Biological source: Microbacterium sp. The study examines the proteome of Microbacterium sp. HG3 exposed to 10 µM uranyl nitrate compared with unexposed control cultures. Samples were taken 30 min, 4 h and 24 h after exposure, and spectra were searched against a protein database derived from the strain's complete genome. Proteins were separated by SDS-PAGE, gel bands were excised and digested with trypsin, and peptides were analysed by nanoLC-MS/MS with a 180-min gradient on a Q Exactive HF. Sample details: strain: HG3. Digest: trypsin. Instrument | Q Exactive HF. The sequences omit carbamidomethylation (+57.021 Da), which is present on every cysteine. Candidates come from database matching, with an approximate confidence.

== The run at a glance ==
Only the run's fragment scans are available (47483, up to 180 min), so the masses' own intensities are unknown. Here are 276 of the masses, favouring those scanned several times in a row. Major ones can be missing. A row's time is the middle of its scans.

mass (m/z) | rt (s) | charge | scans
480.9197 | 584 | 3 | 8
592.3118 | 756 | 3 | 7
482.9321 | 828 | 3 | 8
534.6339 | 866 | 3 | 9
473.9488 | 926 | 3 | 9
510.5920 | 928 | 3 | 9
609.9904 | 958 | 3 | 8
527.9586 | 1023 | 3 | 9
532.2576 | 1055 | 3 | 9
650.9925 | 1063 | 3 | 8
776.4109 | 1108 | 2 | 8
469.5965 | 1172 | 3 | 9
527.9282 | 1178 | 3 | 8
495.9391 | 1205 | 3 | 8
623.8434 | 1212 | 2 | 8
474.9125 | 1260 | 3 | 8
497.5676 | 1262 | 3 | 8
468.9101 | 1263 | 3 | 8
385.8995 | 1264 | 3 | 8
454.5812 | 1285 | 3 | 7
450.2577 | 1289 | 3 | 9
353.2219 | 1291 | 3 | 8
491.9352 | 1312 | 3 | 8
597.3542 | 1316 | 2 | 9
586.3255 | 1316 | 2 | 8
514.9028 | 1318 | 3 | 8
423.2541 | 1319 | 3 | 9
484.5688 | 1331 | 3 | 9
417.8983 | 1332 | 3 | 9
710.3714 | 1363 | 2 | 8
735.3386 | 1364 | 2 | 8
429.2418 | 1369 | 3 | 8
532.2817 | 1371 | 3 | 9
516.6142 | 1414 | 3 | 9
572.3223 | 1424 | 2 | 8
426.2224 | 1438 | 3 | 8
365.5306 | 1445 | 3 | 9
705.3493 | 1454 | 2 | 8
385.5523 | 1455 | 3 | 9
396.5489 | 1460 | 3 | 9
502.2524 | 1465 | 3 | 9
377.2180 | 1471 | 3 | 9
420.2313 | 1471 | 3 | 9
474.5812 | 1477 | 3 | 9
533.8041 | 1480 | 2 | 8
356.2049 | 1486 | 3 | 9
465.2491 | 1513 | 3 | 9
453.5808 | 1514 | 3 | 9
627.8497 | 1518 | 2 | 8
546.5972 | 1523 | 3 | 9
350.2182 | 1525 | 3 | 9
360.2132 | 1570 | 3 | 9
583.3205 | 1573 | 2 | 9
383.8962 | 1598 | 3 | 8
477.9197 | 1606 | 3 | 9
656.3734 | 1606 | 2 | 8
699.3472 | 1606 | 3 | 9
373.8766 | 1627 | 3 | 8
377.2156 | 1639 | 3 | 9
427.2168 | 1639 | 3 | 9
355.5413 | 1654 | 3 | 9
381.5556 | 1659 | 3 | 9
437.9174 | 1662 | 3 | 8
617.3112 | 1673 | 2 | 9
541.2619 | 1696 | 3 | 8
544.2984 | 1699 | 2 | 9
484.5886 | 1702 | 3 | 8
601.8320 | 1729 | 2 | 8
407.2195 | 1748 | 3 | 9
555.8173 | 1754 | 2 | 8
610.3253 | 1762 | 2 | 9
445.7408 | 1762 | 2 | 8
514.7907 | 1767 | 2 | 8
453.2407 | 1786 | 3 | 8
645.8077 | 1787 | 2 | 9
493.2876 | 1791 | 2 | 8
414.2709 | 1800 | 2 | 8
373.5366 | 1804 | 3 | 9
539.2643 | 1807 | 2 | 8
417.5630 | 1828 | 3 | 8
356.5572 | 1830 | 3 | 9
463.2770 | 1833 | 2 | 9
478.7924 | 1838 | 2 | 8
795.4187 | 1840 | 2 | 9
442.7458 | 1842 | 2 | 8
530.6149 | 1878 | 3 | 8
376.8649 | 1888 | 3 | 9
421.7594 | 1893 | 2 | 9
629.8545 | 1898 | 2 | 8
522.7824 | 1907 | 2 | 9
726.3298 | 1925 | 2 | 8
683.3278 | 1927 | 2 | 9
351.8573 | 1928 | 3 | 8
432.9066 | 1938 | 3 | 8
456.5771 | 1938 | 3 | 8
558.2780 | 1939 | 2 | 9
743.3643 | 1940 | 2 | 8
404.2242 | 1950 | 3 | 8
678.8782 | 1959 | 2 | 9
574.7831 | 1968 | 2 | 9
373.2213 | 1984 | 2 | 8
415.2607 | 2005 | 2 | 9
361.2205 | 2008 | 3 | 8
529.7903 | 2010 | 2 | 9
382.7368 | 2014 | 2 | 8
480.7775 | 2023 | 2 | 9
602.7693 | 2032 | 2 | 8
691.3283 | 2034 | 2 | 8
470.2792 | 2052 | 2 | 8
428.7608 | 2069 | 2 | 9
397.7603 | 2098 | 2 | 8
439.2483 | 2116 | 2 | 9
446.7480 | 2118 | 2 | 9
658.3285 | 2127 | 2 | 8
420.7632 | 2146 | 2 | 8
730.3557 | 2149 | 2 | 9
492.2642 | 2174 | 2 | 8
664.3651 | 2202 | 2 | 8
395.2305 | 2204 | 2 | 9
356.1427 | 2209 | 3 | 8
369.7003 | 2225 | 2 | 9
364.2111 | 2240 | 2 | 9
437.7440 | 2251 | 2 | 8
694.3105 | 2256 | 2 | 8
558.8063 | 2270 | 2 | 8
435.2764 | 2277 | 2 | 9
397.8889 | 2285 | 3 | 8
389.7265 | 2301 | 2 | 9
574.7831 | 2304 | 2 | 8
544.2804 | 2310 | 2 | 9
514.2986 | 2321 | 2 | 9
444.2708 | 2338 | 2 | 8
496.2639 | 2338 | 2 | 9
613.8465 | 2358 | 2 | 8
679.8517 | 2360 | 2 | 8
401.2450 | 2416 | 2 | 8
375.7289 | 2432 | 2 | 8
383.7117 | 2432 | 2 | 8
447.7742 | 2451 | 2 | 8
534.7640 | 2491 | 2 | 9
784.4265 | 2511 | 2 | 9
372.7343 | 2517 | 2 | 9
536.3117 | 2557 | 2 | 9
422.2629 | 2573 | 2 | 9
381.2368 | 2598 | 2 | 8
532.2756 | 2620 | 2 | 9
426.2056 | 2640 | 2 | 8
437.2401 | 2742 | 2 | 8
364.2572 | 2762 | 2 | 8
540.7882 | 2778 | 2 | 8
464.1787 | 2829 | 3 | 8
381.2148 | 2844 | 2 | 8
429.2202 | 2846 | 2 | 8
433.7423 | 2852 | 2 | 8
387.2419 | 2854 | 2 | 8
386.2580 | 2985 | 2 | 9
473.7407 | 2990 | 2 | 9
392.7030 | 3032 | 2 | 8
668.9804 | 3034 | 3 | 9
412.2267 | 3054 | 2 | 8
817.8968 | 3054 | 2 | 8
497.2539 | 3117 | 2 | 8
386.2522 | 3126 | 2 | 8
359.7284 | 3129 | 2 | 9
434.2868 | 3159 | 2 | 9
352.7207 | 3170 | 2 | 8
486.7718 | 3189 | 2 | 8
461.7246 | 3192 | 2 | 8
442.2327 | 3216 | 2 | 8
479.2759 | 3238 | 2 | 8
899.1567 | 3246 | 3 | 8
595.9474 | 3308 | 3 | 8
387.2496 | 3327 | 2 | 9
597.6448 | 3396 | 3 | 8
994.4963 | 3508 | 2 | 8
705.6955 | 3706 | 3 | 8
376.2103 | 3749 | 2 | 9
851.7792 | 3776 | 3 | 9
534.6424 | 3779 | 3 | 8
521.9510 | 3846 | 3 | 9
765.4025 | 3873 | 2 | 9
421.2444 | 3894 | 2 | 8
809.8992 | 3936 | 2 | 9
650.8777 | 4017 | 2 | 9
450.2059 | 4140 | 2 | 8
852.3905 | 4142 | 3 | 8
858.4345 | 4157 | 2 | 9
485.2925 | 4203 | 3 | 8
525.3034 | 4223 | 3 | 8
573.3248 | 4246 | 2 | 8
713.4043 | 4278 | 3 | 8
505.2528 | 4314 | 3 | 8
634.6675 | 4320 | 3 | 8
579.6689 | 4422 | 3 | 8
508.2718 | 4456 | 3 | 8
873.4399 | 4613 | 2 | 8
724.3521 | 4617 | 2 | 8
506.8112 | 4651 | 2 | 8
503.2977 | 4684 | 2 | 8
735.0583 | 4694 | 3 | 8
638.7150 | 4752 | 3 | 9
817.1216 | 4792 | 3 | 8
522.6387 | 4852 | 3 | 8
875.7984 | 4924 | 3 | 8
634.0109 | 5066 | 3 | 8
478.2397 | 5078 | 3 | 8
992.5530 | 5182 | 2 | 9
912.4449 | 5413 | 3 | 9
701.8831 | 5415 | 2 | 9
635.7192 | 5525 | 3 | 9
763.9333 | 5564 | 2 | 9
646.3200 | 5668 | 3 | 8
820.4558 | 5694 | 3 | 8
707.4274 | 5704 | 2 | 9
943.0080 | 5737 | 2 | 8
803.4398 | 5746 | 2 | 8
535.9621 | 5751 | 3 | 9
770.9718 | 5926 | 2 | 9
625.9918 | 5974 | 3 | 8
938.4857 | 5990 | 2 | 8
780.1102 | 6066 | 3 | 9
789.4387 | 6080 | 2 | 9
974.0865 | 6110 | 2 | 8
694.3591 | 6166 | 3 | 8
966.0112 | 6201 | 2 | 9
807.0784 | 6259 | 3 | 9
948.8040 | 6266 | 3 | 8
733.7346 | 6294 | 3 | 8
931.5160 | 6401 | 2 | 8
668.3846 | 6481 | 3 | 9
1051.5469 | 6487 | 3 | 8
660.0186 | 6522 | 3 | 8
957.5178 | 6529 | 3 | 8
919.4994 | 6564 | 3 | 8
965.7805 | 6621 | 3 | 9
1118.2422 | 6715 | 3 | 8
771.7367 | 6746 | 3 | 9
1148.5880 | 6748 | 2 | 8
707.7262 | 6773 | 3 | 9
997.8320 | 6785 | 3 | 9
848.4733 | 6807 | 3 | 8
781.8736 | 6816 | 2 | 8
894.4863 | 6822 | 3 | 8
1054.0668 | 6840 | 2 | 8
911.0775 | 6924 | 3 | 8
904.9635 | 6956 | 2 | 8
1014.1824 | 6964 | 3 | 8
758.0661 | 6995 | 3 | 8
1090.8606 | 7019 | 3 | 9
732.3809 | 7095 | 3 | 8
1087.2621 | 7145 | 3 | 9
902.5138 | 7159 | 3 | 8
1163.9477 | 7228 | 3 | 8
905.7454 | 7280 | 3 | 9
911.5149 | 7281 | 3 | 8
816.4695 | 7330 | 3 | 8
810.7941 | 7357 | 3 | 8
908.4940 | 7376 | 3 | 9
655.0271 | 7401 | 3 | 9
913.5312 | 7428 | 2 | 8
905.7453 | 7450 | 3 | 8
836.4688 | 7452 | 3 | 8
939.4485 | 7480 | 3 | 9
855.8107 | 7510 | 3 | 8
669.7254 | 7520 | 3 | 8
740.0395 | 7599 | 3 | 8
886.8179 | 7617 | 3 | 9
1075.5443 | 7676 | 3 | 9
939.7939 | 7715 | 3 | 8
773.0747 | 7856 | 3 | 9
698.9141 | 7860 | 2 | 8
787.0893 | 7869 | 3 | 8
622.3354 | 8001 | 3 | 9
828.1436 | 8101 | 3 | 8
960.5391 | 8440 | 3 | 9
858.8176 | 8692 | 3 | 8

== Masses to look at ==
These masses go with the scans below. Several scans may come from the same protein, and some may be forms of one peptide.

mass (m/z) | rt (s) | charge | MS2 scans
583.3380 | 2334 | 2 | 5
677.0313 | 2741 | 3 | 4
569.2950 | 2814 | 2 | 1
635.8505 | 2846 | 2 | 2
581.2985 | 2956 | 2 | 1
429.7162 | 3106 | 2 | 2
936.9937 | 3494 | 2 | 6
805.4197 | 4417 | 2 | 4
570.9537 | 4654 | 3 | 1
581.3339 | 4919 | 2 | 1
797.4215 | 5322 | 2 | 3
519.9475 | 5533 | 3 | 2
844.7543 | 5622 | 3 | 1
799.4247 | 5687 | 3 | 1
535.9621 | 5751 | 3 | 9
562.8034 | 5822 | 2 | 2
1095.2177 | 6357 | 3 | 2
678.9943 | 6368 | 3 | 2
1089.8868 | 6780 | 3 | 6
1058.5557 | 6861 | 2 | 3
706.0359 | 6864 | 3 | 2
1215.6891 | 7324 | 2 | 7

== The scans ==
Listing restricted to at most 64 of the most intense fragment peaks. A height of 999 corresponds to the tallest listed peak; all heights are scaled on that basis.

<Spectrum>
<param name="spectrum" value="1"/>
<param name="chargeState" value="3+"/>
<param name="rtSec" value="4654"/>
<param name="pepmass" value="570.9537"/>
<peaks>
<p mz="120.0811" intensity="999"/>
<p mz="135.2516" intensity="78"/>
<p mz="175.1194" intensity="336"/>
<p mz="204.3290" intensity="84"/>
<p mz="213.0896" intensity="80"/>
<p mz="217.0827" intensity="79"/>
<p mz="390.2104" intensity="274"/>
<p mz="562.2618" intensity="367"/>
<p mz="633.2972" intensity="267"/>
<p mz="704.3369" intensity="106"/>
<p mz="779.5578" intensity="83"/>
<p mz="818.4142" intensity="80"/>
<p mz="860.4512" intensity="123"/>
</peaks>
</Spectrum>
Peak annotations:
120.08: immonium F
175.12: y1
390.21: y4
562.26: y6
633.30: y7
704.34: y8
860.45: b8
Peptide call: LAQEIYAAFAAGDGASR
Match confidence: strong, 90%
Close rivals: none found

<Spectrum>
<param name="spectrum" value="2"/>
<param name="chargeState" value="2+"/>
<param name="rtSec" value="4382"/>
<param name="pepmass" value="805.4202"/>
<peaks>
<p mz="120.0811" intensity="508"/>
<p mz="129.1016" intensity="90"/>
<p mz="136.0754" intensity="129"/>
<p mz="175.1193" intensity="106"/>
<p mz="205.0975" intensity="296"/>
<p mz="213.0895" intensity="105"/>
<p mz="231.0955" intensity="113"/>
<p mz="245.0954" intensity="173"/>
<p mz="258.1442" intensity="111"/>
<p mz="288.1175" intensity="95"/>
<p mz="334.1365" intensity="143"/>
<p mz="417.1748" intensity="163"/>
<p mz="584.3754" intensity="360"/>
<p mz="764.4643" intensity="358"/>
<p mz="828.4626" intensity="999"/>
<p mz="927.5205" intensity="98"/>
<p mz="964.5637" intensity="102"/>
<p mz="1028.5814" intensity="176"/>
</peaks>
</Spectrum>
Peak annotations:
120.08: immonium F
129.10: y1-H2O
205.10: b2
231.10: int ET
245.10: int PM(+15.99)
258.14: y2-NH3
288.12: int GET
334.14: b3
417.17: b4-H2O
584.38: y5
764.46: y7-CH4SO
828.46: y7
927.52: y8
1028.58: y9
Peptide call: FGETFTVPM(+15.99)PVIQK
Match confidence: strong, 90%
Close rivals: none found

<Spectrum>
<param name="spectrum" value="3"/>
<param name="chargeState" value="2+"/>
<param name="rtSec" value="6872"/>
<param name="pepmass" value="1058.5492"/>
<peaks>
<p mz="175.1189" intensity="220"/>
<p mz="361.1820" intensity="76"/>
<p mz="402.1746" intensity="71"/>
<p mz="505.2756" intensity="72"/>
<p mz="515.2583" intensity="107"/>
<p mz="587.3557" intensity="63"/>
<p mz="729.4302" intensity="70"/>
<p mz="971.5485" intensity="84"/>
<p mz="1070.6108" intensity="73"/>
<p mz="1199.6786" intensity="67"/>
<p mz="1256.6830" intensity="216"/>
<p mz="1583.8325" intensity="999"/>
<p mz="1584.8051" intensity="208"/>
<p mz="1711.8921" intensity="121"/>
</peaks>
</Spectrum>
Peak annotations:
175.12: y1
361.18: y3
515.26: b6-H2O
587.36: y5
729.43: y7
971.55: y9
1070.61: y10
1199.68: y11
1256.68: y12
1583.83: y15
1711.89: y17
Peptide call: GLSFGAPTEGEVELAALIADR
Match confidence: very strong, 99%
Close rivals: none found

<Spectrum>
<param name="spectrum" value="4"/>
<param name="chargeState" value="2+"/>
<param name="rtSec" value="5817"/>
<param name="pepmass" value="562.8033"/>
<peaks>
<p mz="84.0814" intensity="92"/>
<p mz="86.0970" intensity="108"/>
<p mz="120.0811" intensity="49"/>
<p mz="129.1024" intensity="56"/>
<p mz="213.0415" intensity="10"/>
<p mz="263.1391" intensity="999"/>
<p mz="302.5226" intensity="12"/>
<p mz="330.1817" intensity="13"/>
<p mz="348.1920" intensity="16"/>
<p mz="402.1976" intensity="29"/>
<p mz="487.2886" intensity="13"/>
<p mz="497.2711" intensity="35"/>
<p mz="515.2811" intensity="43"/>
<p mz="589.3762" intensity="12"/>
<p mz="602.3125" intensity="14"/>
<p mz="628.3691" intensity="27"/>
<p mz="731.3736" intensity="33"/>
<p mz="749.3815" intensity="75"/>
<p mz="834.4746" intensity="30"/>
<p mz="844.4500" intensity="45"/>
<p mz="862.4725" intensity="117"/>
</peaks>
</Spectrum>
Peak annotations:
84.08: immonium K-NH3
86.10: immonium L/I
120.08: immonium F
263.14: y2
330.18: int LSF-H2O
348.19: int LSF
402.20: b4
487.29: a5
497.27: b5-H2O
515.28: b5
602.31: b6
731.37: b7-H2O
749.38: b7
834.47: y7-NH3
844.45: b8-H2O
862.47: b8
Peptide call: TGDKLSFLPF
Match confidence: very strong, 99%
Close rivals: none found

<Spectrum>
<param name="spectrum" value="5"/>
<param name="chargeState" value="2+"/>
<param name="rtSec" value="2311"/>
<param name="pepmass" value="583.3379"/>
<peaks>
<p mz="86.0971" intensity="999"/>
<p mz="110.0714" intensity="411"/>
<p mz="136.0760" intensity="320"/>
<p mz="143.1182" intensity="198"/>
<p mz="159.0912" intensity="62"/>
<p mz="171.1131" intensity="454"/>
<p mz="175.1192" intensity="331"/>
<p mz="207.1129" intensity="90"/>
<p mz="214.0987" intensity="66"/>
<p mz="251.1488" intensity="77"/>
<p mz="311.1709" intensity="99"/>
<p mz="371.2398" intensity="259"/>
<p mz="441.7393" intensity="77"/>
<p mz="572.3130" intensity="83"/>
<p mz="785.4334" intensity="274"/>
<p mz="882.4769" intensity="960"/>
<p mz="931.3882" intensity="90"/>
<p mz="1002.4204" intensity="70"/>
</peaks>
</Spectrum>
Peak annotations:
86.10: immonium L/I
143.12: a2
171.11: b2
175.12: y1
311.17: int PGGV
371.24: y3
441.74: y9 2+
572.31: y5
785.43: y8
882.48: y9
Peptide call: AVIPGGVNSPVR
Match confidence: very strong, 99%
Close rivals: none found

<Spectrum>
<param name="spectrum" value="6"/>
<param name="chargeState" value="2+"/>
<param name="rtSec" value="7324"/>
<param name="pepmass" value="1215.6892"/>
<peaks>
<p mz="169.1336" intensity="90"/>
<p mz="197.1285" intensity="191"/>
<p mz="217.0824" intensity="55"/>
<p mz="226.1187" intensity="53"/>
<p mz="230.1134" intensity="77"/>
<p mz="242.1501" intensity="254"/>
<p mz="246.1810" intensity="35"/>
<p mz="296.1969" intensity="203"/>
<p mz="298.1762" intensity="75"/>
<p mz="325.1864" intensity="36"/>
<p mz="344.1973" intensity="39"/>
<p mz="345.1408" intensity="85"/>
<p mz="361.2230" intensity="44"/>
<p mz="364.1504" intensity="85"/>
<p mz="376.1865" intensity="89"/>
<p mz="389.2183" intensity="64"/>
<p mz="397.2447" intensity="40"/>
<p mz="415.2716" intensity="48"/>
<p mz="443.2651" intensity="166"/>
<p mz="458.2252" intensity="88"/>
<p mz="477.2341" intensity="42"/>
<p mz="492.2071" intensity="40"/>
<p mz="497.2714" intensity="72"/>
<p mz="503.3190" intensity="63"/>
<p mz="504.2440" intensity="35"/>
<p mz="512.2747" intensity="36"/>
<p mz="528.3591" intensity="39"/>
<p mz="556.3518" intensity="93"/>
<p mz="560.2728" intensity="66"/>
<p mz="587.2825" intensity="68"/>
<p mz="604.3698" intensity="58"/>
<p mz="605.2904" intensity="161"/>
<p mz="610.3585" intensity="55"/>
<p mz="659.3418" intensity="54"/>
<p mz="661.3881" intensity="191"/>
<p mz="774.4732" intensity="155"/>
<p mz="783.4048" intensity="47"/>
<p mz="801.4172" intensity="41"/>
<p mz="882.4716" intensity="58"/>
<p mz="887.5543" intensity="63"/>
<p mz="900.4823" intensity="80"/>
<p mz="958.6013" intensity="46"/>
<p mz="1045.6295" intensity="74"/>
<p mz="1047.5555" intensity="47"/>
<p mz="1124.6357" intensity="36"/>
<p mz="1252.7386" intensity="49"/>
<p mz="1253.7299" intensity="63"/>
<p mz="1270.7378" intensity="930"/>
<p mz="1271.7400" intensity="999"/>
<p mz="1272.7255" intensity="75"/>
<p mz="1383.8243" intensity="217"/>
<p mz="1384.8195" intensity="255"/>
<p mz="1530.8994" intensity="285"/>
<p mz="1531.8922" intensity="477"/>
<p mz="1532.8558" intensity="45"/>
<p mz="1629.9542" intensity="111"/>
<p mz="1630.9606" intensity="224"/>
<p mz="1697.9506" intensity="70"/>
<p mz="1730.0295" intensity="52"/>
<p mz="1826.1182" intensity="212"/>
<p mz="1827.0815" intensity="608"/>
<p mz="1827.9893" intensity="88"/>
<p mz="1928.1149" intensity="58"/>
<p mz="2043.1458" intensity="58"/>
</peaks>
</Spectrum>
Peak annotations:
242.15: b3
246.18: y2
296.20: int PVV
298.18: int TPV
361.22: a4
364.15: int FDT
376.19: int LFD
389.22: b4
397.24: int TPVV
443.27: int PVVF
477.23: int LFDT
497.27: int PQSAI
503.32: y5
504.24: b5
556.35: int PVVFL
587.28: b6-H2O
604.37: y6
605.29: b6
610.36: int PQSAIL
661.39: y7
774.47: y8
783.40: b8-H2O
801.42: b8
882.47: b9-H2O
887.55: y9
900.48: b9
958.60: y10
1045.63: y11
1047.56: b10
1252.74: y13-H2O
1253.73: y13-NH3
1270.74: y13
1271.74: y13 iso1
1383.82: y14
1384.82: y14 iso1
1530.90: y15
1531.89: y15 iso1
1629.95: y16
Peptide call: GALFDTPVVFLPQSAILGTGTVVK
Match confidence: very strong, 99%
Close rivals: none found

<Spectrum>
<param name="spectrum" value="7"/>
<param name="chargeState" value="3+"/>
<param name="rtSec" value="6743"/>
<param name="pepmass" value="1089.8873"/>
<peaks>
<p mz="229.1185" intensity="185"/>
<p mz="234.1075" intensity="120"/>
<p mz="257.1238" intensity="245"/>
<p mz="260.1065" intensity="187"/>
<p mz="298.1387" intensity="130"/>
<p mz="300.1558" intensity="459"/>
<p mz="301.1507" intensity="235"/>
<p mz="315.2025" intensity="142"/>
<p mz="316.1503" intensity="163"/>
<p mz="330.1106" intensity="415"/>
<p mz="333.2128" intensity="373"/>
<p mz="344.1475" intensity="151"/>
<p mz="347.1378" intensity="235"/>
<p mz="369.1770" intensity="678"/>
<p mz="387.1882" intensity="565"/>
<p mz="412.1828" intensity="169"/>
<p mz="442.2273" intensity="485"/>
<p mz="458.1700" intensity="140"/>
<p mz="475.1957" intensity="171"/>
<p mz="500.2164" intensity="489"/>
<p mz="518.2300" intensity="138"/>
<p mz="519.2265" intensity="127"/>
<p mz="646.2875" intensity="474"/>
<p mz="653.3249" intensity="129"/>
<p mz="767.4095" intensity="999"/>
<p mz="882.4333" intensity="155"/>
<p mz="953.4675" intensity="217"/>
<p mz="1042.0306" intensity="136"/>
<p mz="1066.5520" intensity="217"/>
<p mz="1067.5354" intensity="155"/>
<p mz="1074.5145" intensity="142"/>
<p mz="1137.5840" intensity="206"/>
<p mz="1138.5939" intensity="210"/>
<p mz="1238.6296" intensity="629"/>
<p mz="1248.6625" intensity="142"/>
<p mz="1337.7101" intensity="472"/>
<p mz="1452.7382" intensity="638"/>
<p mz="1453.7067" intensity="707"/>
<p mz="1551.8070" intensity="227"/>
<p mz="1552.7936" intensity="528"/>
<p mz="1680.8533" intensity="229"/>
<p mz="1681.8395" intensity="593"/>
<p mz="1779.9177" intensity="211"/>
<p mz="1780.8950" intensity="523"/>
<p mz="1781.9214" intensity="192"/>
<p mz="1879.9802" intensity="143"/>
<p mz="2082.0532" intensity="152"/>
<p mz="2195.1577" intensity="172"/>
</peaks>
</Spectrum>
Peak annotations:
229.12: int VE
257.12: int QQ
260.11: int MQ
298.14: int VES-H2O
300.16: b3
301.15: int QTA
315.20: y3-H2O
316.15: int VES
333.21: y3
344.15: int EVD
347.14: int SMQ
369.18: b4-H2O
387.19: b4
475.20: int SMQQ
500.22: b5-H2O
518.23: b5
646.29: b6
767.41: y6
882.43: y7
953.47: y8
1066.55: y9
1137.58: y10
1138.59: y10 iso1
1238.63: y11
1337.71: y12
1452.74: y13
1551.81: y14
1680.85: y15
1779.92: y16
Peptide call: AVESMQQTAQLTTVVEVDVTALADYRDSVK
Match confidence: very strong, 99%
Close rivals: none found

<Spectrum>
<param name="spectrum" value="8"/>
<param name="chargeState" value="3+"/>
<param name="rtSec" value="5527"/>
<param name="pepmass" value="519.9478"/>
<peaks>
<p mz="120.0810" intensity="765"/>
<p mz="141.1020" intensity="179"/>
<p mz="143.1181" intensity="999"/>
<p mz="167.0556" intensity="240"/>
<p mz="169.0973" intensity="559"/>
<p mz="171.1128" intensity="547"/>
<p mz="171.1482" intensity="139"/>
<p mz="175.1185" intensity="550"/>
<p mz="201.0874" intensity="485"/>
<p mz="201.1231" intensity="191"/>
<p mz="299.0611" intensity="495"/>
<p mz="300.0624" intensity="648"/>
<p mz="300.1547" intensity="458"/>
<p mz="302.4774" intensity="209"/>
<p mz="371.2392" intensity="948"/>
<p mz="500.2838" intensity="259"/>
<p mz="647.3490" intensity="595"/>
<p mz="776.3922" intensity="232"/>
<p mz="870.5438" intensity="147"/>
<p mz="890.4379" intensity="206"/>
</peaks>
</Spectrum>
Peak annotations:
120.08: immonium F
143.12: a2
171.11: b2
175.12: y1
201.09: int AE
300.15: int AEV
371.24: y3
500.28: y4
647.35: y5
776.39: y6
890.44: y7
Peptide call: GLAEVVVNEFEPVR
Match confidence: very strong, 99%
Close rivals: none found

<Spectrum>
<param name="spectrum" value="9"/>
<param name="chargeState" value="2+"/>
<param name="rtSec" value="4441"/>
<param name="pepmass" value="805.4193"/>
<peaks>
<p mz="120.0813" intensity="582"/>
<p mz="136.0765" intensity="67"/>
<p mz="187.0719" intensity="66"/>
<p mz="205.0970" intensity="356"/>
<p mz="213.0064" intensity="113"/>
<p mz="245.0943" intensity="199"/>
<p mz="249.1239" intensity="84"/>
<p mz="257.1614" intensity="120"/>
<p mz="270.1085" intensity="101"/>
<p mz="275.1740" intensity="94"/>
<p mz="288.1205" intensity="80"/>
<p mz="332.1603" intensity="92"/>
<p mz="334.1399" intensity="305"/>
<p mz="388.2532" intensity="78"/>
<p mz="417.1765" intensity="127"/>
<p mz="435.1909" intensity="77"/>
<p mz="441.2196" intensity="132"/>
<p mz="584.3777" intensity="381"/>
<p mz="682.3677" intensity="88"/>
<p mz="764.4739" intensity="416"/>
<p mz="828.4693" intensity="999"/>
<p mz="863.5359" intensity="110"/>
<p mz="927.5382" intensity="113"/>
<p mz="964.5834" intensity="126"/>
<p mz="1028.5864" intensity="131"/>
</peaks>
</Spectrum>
Same precursor as scan 2. The peaks in common include that scan's b2, b3, y5, y7, y8 and y9.
Peak annotations:
120.08: immonium F
187.07: int GE
205.10: b2
249.12: int TF
257.16: y2-H2O
270.11: int GET-H2O
275.17: y2
288.12: int GET
334.14: b3
388.25: y3
417.18: b4-H2O
435.19: b4
441.22: int VPM(+15.99)P
584.38: y5
682.37: int PM(+15.99)PVIQ
764.47: y7-CH4SO
828.47: y7
863.54: y8-CH4SO
927.54: y8
964.58: y9-CH4SO
1028.59: y9
Peptide call: FGETFTVPM(+15.99)PVIQK
Match confidence: very strong, 99%
Close rivals: none found

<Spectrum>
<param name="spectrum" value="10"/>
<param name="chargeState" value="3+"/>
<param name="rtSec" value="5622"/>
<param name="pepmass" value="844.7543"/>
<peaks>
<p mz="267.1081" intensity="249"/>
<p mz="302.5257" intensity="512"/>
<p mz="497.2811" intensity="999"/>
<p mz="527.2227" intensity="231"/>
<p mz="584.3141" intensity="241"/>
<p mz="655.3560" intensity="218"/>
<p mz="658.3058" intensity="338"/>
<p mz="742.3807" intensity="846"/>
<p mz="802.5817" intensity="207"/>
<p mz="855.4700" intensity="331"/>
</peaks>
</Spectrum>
Peak annotations:
497.28: y5
584.31: y6
655.36: y7
658.31: b7
742.38: y8
855.47: y9
Peptide call: ADDLSGVPSSAAAYSATLLSASPPGAR
Match confidence: weak, 60%
Close rivals: none found

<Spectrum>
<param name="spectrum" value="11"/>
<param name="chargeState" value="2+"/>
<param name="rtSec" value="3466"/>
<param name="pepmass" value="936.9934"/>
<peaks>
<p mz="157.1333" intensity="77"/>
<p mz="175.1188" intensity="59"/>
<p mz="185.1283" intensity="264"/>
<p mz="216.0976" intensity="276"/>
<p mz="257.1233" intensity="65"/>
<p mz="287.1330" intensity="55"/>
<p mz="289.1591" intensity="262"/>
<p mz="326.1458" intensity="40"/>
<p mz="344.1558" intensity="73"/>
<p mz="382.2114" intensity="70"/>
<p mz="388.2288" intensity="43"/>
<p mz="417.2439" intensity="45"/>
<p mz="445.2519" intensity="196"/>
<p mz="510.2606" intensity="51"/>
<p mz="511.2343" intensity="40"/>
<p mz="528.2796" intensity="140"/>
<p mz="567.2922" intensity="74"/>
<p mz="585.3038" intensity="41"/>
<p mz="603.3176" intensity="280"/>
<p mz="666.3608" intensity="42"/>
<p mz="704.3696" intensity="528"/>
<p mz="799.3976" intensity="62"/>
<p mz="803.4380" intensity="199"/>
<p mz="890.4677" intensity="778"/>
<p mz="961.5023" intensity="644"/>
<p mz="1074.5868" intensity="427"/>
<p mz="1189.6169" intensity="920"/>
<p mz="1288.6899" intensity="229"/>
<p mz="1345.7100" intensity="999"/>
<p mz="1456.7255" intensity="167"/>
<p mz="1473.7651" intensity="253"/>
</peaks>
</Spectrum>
Peak annotations:
157.13: a2
175.12: y1
185.13: b2
216.10: int SQ
257.12: int QQ
287.13: int ASQ
289.16: y3
326.15: int SQQ-H2O
344.16: int SQQ
382.21: b4-H2O
388.23: y4
445.25: y5
510.26: b5-H2O
528.28: b5
567.29: b6-H2O
585.30: b6
603.32: y7
666.36: b7-H2O
704.37: y8
799.40: b8
803.44: y9
890.47: y10
961.50: y11
1074.59: y12
1189.62: y13
1288.69: y14
1345.71: y15
1456.73: y16-NH3
1473.77: y16
Peptide call: LASQQGVDLASVTGTGVGGR
Match confidence: very strong, 99%
Close rivals: none found

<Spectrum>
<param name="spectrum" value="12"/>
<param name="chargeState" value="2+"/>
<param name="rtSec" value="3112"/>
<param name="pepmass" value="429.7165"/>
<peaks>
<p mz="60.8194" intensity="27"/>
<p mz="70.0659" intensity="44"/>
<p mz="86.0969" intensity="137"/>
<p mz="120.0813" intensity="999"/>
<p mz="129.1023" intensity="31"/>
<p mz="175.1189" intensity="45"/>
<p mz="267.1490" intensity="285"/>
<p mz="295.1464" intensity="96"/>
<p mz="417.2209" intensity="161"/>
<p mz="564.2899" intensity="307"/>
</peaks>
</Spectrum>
Peak annotations:
120.08: immonium F
175.12: y1
267.15: a2
295.15: b2
417.22: y4
564.29: y5
Peptide call: FFFGANR
Match confidence: very strong, 98%
Close rivals: none found

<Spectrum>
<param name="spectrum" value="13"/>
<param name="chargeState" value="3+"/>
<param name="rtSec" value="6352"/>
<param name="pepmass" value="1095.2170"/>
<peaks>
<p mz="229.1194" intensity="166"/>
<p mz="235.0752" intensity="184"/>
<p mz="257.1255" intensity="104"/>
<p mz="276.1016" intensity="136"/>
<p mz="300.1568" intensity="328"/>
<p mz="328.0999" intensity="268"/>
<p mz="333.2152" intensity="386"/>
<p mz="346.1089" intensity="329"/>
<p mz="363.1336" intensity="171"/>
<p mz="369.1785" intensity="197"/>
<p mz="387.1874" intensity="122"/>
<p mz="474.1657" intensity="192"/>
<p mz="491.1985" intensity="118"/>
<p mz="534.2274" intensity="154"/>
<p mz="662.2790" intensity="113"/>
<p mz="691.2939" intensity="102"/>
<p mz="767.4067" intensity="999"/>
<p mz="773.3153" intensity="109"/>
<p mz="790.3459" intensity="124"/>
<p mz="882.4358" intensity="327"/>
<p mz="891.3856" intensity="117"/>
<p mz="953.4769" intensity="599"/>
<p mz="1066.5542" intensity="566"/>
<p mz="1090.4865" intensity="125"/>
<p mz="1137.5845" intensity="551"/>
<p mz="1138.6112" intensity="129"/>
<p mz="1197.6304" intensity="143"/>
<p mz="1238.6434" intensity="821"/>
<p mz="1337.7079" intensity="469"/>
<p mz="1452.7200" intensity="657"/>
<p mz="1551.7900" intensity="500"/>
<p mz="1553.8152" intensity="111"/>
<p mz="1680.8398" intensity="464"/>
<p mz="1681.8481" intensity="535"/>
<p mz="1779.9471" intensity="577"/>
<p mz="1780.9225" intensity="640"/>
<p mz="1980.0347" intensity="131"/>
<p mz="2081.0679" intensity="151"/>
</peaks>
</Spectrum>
Relative to scan 7, this peptide measures about 15.99 Da heavier. Recurring here: that scan's y9, y10, y11, y12, y13, y14, y15 and y16. Shifted by that mass: scan 7's b5 to 534.23, b6 to 662.28.
Peak annotations:
229.12: int VE
235.08: int SM(+15.99)
257.13: int QQ
276.10: int M(+15.99)Q
300.16: b3
333.22: y3
363.13: int SM(+15.99)Q
369.18: b4-H2O
387.19: b4
534.23: b5
662.28: b6
767.41: y6
773.32: b7-NH3
790.35: b7
882.44: y7
891.39: b8
953.48: y8
1066.55: y9
1090.49: b10
1137.58: y10
1238.64: y11
1337.71: y12
1452.72: y13
1551.79: y14
1680.84: y15
1681.85: y15 iso1
1779.95: y16
1980.03: y18
2081.07: y19
Peptide call: AVESM(+15.99)QQTAQLTTVVEVDVTALADYRDSVK
Match confidence: very strong, 99%
Close rivals: none found

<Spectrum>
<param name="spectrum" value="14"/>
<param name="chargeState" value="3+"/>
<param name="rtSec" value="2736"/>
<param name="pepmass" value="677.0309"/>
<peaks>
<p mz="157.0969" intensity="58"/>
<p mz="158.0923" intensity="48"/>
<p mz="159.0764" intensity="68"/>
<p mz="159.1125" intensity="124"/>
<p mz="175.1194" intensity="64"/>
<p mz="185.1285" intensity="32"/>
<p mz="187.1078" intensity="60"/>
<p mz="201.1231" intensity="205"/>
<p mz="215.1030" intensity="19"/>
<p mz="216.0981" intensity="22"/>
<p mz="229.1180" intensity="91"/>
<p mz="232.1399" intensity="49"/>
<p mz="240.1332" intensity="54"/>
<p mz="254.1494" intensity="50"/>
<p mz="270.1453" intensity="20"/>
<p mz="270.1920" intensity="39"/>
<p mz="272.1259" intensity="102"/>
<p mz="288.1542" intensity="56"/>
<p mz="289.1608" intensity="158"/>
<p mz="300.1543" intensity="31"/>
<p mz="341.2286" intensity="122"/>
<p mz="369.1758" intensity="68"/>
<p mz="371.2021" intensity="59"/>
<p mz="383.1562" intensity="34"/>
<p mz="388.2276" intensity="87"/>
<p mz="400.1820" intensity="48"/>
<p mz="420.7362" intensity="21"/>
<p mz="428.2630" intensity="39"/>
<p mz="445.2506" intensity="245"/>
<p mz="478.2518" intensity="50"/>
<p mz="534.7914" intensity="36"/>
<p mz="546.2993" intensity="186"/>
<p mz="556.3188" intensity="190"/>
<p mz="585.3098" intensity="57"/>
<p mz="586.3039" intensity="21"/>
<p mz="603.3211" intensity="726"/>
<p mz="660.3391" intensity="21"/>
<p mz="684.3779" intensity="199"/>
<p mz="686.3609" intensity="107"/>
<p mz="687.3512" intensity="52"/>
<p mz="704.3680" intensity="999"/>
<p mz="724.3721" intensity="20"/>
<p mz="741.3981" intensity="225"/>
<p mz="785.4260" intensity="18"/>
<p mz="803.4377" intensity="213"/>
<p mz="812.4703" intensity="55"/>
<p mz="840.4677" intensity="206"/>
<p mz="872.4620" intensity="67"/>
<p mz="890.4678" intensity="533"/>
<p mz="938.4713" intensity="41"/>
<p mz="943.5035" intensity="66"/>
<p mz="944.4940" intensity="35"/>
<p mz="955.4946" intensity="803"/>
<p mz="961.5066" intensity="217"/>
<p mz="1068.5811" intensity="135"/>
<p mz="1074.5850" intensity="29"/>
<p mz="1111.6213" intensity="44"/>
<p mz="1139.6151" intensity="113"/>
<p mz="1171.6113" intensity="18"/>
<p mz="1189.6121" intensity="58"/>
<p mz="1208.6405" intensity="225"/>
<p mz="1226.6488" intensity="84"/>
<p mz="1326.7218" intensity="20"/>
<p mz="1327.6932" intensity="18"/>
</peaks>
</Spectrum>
Compared with scan 11, the neutral mass is about 156.10 Da heavier. The peaks in common include scan 11's y5, y7, y8, y9, y10, y11, y12 and y13. Moved by the same mass: that scan's b2 to 341.23 (b3 here), b5 to 684.38 (b6 here), b6 to 741.40 (b7 here), b8 to 955.49 (b9 here).
Peak annotations:
157.10: int GV
158.09: y1-NH3
159.08: int AS
159.11: int SV-CO
175.12: y1
185.13: int LA
187.11: int SV
201.12: int VT
215.10: int VD
216.10: int SQ
229.12: int DL
232.14: y2
270.15: int SVT-H2O
270.19: b2
272.13: int GVD
288.15: int SVT
289.16: y3
300.15: int DLA
341.23: b3
371.20: b7 2+
388.23: y4
400.18: int QGVD
420.74: b8 2+
428.26: b4
445.25: y5
478.25: b9 2+
534.79: b10 2+
546.30: y6
556.32: b5
585.31: y7-H2O
603.32: y7
684.38: b6
686.36: y8-H2O
704.37: y8
724.37: b7-NH3
741.40: b7
785.43: y9-H2O
803.44: y9
812.47: a8
840.47: b8
872.46: y10-H2O
890.47: y10
938.47: b9-NH3
943.50: y11-H2O
955.49: b9
961.51: y11
1068.58: b10
1074.59: y12
1111.62: a11
1139.62: b11
1171.61: y13-H2O
1189.61: y13
1208.64: b12-H2O
1226.65: b12
1327.69: y15-H2O
Peptide call: RLASQQGVDLASVTGTGVGGR
Match confidence: very strong, 99%
Close rivals: none found

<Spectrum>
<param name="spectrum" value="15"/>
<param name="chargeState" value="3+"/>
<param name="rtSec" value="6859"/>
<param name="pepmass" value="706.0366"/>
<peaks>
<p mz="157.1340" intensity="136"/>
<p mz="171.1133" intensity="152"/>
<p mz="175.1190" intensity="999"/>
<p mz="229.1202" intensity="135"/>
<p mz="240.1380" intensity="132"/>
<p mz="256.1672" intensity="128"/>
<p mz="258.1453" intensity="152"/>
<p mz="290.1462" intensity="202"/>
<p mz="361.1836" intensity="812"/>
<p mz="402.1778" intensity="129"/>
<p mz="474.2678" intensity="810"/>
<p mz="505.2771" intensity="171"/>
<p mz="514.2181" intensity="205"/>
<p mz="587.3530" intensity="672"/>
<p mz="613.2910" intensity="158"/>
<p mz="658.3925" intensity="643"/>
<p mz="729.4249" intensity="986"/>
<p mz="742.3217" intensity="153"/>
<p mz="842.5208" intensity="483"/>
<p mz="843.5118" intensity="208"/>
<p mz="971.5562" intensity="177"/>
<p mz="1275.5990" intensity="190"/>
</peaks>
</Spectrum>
Same neutral mass as scan 3, in a different charge state and at about the same time. Shared peaks include scan 3's y1, y3, y5, y7 and y9.
Peak annotations:
171.11: b2
175.12: y1
229.12: int EV
240.14: b3-H2O
256.17: int LAA
258.15: b3
290.15: y2
361.18: y3
474.27: y4
514.22: int PTEGE
587.35: y5
658.39: y6
729.42: y7
971.56: y9
Peptide call: GLSFGAPTEGEVELAALIADR
Match confidence: very strong, 99%
Close rivals: none found

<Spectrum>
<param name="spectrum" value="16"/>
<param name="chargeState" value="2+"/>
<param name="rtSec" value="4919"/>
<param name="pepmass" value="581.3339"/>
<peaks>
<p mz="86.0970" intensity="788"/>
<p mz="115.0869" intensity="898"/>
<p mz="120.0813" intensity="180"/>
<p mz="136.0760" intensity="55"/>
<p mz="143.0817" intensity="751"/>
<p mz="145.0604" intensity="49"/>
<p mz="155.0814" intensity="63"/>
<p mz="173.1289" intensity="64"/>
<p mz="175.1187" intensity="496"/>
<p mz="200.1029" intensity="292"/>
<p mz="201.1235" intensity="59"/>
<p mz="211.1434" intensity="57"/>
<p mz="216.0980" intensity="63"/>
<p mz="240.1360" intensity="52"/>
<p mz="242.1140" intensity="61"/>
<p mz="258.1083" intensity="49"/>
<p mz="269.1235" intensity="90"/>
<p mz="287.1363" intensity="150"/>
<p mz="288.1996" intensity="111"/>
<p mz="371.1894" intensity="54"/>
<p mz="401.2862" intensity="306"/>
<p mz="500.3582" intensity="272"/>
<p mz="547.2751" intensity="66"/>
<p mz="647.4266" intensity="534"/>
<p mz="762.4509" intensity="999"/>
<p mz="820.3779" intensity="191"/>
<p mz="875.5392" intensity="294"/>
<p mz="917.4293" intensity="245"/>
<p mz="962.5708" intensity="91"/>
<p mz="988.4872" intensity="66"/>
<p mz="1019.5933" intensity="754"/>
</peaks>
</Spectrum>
Peak annotations:
86.10: immonium L/I
115.09: a2
120.08: immonium F
143.08: b2
145.06: int GS
173.13: int SL-CO
175.12: y1
200.10: b3
201.12: int SL
216.10: int AGS
269.12: b4-H2O
287.14: b4
288.20: y2
401.29: y3
500.36: y4
647.43: y5
762.45: y6
875.54: y7
962.57: y8
1019.59: y9
Peptide call: AAGSLDFVLIR
Match confidence: very strong, 99%
Close rivals: none found

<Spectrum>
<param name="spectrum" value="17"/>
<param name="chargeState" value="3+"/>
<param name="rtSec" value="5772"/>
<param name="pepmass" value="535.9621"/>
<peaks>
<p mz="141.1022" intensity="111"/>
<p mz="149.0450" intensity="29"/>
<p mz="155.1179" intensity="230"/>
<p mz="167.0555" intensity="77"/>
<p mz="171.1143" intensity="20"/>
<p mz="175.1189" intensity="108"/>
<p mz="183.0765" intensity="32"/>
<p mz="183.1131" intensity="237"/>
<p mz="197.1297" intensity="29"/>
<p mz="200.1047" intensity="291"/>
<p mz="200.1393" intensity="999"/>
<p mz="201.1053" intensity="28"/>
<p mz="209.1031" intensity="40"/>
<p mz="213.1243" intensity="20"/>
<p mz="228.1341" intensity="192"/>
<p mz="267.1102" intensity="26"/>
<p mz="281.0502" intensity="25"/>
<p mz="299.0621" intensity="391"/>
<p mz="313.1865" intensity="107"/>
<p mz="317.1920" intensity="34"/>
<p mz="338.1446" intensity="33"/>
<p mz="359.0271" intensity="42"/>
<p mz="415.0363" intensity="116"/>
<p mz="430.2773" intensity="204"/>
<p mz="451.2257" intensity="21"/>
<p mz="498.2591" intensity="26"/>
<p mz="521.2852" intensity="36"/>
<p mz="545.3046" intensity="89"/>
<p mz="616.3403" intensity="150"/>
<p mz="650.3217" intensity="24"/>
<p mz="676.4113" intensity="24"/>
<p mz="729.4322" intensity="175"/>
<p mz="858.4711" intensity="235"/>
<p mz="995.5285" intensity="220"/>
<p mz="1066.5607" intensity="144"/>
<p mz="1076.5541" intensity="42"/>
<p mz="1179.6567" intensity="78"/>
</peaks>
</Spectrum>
Peak annotations:
175.12: y1
200.10: int AQ
200.14: a2
209.10: int AH
228.13: b2
267.11: int HE
313.19: int IAQ
317.19: y3
338.14: int AHE
430.28: y4
498.26: y9 2+
545.30: y5
616.34: y6
729.43: y7
858.47: y8
995.53: y9
1066.56: y10
1179.66: y11
Peptide call: NIAQIAHEIADLAAR
Match confidence: very strong, 99%
Close rivals: none found

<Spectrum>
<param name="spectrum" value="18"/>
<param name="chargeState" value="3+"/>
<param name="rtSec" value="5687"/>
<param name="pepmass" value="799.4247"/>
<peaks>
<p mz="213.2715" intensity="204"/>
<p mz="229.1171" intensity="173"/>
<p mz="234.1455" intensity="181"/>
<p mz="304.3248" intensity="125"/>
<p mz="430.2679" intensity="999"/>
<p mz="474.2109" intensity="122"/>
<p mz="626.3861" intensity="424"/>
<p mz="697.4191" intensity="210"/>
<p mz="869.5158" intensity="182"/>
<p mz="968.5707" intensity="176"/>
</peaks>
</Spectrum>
Peak annotations:
229.12: b2
234.15: y2
430.27: y4
626.39: y6
697.42: y7
869.52: y9
968.57: y10
Peptide call: LDVTDEPANVEEIVATAPVPVSK picked at isotope +3
Match confidence: strong, 90%
Close rivals: none found

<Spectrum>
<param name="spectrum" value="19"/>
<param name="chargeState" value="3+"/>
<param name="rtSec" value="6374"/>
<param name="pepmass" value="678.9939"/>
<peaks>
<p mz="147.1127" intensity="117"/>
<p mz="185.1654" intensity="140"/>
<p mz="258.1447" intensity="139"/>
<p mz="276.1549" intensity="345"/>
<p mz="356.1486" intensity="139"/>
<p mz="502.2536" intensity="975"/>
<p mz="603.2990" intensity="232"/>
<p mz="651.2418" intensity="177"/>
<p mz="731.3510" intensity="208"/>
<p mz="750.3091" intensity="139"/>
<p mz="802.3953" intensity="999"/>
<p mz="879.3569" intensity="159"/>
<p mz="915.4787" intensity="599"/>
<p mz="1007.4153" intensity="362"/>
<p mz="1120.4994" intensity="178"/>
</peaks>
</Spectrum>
Peak annotations:
147.11: y1
258.14: y2-H2O
276.15: y2
356.15: int PEE
502.25: y4
603.30: y5
651.24: b6
731.35: y6
750.31: b7
802.40: y7
879.36: b8
915.48: y8
1007.42: b9
1120.50: b10
Peptide call: MGFAEDVEQILAQTPEEK
Match confidence: very strong, 99%
Close rivals: none found

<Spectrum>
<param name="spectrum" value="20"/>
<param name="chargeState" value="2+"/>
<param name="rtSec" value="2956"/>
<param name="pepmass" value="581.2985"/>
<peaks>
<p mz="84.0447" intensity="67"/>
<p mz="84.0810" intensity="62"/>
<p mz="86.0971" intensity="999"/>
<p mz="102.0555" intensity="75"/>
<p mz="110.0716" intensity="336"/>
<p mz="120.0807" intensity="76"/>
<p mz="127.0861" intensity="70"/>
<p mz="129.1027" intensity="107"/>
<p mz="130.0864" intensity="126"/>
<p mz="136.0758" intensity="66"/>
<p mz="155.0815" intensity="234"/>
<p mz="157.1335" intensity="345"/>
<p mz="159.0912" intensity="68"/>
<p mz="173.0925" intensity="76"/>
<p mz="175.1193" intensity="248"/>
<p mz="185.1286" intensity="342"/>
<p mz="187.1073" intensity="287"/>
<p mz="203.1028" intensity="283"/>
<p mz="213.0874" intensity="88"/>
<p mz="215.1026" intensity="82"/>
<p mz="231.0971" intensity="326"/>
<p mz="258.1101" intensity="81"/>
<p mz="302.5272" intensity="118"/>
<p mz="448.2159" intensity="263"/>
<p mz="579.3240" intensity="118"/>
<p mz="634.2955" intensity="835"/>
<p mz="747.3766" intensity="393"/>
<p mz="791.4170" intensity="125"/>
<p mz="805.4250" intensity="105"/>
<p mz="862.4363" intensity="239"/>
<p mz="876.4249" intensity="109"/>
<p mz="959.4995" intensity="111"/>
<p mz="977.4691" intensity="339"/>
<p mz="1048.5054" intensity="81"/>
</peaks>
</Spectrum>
Peak annotations:
84.04: immonium E-H2O
86.10: immonium L/I
102.06: immonium E
155.08: int AT-H2O
157.13: a2
159.09: immonium W
173.09: int AT
175.12: y1
185.13: b2
203.10: int TE-CO
213.09: int TE-H2O
231.10: int TE
448.22: y4
634.30: y5
747.38: y6
876.42: y7
977.47: y8
1048.51: y9
Peptide call: LATEIWGSER
Match confidence: very strong, 99%
Close rivals: none found

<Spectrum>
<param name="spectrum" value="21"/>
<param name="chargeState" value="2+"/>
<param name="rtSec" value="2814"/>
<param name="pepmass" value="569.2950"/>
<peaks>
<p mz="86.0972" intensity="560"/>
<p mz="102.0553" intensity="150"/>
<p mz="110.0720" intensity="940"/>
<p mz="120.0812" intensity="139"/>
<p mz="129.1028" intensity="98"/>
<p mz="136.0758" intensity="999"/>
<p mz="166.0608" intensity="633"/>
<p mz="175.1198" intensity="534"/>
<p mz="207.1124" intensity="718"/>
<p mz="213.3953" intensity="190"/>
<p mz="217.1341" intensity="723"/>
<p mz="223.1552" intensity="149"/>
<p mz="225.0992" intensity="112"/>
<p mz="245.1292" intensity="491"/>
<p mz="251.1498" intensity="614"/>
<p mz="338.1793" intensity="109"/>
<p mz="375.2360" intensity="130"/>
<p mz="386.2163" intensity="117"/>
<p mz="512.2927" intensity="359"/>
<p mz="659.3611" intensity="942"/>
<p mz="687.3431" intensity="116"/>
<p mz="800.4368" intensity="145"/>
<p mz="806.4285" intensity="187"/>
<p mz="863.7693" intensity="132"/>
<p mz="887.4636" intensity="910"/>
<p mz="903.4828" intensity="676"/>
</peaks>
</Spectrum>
Peak annotations:
86.10: immonium L/I
110.07: immonium H
120.08: immonium F
136.08: immonium Y
175.12: y1
207.11: a2
217.13: int PF-CO
225.10: int HS
245.13: int PF
338.18: int HSL
375.24: y3
512.29: y4
659.36: y5
806.43: y6
903.48: y7
Peptide call: YAPFFHSLR
Match confidence: very strong, 99%
Close rivals: none found

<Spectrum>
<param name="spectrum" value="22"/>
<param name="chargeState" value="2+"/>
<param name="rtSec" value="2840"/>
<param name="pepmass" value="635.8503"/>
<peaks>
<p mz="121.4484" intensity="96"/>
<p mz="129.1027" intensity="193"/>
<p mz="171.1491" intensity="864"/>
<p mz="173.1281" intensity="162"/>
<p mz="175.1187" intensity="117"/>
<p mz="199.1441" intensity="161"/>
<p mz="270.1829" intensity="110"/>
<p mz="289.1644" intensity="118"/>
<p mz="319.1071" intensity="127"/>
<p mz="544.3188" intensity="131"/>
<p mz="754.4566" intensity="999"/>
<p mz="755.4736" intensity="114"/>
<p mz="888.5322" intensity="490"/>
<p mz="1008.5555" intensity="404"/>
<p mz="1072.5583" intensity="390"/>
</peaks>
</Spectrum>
Peak annotations:
171.15: a2
175.12: y1
199.14: b2
289.16: y3
319.11: int GGGM(+15.99)
544.32: y6
754.46: y8
1008.56: y12-CH4SO
1072.56: y12
Peptide call: VVGGGM(+15.99)PLAALGGR
Match confidence: strong, 90%
Close rivals: none found

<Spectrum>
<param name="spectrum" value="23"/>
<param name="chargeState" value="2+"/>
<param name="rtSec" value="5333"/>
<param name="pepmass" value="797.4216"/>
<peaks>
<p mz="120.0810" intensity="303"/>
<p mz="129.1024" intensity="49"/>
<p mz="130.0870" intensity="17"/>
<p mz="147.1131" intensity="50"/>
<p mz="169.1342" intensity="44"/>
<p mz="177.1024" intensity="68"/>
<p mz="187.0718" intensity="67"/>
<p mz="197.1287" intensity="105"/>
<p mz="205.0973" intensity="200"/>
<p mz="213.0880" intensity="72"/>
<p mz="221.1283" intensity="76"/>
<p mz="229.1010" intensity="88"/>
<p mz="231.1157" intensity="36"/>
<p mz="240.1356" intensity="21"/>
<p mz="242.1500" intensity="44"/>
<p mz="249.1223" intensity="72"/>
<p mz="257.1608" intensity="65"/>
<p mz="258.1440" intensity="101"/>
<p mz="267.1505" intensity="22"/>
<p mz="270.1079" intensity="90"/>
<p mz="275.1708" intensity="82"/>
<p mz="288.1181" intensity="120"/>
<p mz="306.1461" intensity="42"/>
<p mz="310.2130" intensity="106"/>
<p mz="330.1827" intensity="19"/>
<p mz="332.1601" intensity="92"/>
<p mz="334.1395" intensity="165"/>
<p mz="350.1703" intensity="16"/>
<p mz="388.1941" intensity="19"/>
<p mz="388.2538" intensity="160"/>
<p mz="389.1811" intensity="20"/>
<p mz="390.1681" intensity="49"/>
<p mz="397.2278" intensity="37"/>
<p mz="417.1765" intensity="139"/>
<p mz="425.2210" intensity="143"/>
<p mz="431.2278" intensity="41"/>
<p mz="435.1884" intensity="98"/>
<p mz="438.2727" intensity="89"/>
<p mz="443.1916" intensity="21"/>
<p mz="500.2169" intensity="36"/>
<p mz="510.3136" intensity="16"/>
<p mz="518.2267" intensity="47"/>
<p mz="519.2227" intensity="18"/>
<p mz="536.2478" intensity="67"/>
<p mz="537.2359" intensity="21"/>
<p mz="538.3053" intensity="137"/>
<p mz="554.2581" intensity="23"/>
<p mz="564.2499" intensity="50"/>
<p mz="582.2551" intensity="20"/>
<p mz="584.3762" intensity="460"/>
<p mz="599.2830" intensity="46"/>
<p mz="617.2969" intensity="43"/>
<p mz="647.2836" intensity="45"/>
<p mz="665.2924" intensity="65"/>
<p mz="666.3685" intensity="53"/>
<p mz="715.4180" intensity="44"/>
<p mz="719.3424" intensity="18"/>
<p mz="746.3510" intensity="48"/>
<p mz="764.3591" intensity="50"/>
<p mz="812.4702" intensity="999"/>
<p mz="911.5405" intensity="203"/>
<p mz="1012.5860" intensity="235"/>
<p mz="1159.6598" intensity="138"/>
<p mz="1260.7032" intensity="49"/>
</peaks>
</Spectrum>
Compared with scan 9, this peptide measures about 16.00 Da lighter. Recurring here: scan 9's b2, b3, b4, y2, y3 and y5. Moved by the same mass: scan 9's y7 to 812.47, y8 to 911.54, y9 to 1012.59.
Peak annotations:
120.08: immonium F
129.10: y1-H2O
130.09: y1-NH3
147.11: y1
169.13: int VP-CO
177.10: a2
187.07: int GE
197.13: int VP
205.10: b2
221.13: int TF-CO
229.10: int PM
242.15: int IQ
249.12: int TF
257.16: y2-H2O
258.14: y2-NH3
270.11: int GET-H2O
275.17: y2
288.12: int GET
306.15: a3
310.21: int PVI
332.16: int TFT-H2O
334.14: b3
350.17: int TFT
388.25: y3
417.18: b4-H2O
425.22: int VPMP
435.19: b4
438.27: int PVIQ
538.31: int PMPVI
554.26: a5
564.25: b5-H2O
582.26: b5
584.38: y5
665.29: b6-H2O
666.37: int PMPVIQ
715.42: y6
764.36: b7-H2O
812.47: y7
911.54: y8
1012.59: y9
1159.66: y10
1260.70: y11
Peptide call: FGETFTVPMPVIQK
Match confidence: very strong, 99%
Close rivals: none found

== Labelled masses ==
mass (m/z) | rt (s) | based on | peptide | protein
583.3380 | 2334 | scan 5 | AVIPGGVNSPVR | Glutamate-1-semialdehyde 2,1-aminomutase (A0ACD4B5E0)
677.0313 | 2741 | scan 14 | RLASQQGVDLASVTGTGVGGR | Dihydrolipoamide acetyltransferase component of pyruvate dehydrogenase complex (A0A4Y4BAF7)
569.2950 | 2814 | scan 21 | YAPFFHSLR | Glutamate-1-semialdehyde 2,1-aminomutase (A0ACD4B5E0)
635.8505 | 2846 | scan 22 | VVGGGM(+15.99)PLAALGGR | Glutamate-1-semialdehyde 2,1-aminomutase (A0ACD4B5E0)
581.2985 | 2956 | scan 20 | LATEIWGSER | -
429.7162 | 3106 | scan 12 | FFFGANR | -
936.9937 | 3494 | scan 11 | LASQQGVDLASVTGTGVGGR | Dihydrolipoamide acetyltransferase component of pyruvate dehydrogenase complex (A0A4Y4BAF7)
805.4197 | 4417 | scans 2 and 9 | FGETFTVPM(+15.99)PVIQK | trpS
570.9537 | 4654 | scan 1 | LAQEIYAAFAAGDGASR | -
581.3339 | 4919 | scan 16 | AAGSLDFVLIR | Uncharacterized protein (A0A4Y4B6Q4)
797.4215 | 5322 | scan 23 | FGETFTVPMPVIQK | trpS
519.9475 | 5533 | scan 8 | GLAEVVVNEFEPVR | trpS
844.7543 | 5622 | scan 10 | ADDLSGVPSSAAAYSATLLSASPPGAR (uncertain) | -
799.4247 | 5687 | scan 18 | LDVTDEPANVEEIVATAPVPVSK picked at isotope +3 | Uncharacterized protein (A0A4Y4B6Q4)
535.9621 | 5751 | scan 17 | NIAQIAHEIADLAAR | Dihydrolipoamide acetyltransferase component of pyruvate dehydrogenase complex (A0A4Y4BAF7)
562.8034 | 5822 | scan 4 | TGDKLSFLPF | Dihydrolipoamide acetyltransferase component of pyruvate dehydrogenase complex (A0A4Y4BAF7)
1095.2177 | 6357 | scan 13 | AVESM(+15.99)QQTAQLTTVVEVDVTALADYRDSVK | Dihydrolipoamide acetyltransferase component of pyruvate dehydrogenase complex (A0A4Y4BAF7)
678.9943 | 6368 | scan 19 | MGFAEDVEQILAQTPEEK | -
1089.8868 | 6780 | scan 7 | AVESMQQTAQLTTVVEVDVTALADYRDSVK | Dihydrolipoamide acetyltransferase component of pyruvate dehydrogenase complex (A0A4Y4BAF7)
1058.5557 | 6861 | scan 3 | GLSFGAPTEGEVELAALIADR | Glutamate-1-semialdehyde 2,1-aminomutase (A0ACD4B5E0)
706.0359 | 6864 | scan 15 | GLSFGAPTEGEVELAALIADR | Glutamate-1-semialdehyde 2,1-aminomutase (A0ACD4B5E0)
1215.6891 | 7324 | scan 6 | GALFDTPVVFLPQSAILGTGTVVK | Dihydrolipoamide acetyltransferase component of pyruvate dehydrogenase complex (A0A4Y4BAF7)

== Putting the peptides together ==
- Scans 2, 8, 9 and 23: 2 peptides of Tryptophan--tRNA ligase (trpS, A0AAJ5VDB3, Microbacterium maritypicum). These scans cover residues 170-183 and 276-289 of its 334 residues.
- Scans 3, 5, 15, 21 and 22: 4 peptides of Glutamate-1-semialdehyde 2,1-aminomutase (NMQ05_16285, A0ACD4B5E0, Microbacterium maritypicum). These scans cover residues 14-25, 83-103, 277-290 and 388-396 of its 440 residues.
- Scans 4, 6, 7, 11, 13, 14 and 17: 6 peptides of Dihydrolipoamide acetyltransferase component of pyruvate dehydrogenase complex (MLI01_19820, A0A4Y4BAF7, Microbacterium maritypicum). These scans cover residues 300-320, 370-399, 406-415, 469-483 and 508-531 of its 588 residues.
- Scans 16 and 18: 2 peptides of Uncharacterized protein (MLI01_23430, A0A4Y4B6Q4, Microbacterium maritypicum). These scans cover residues 97-107 and 142-164 of its 176 residues.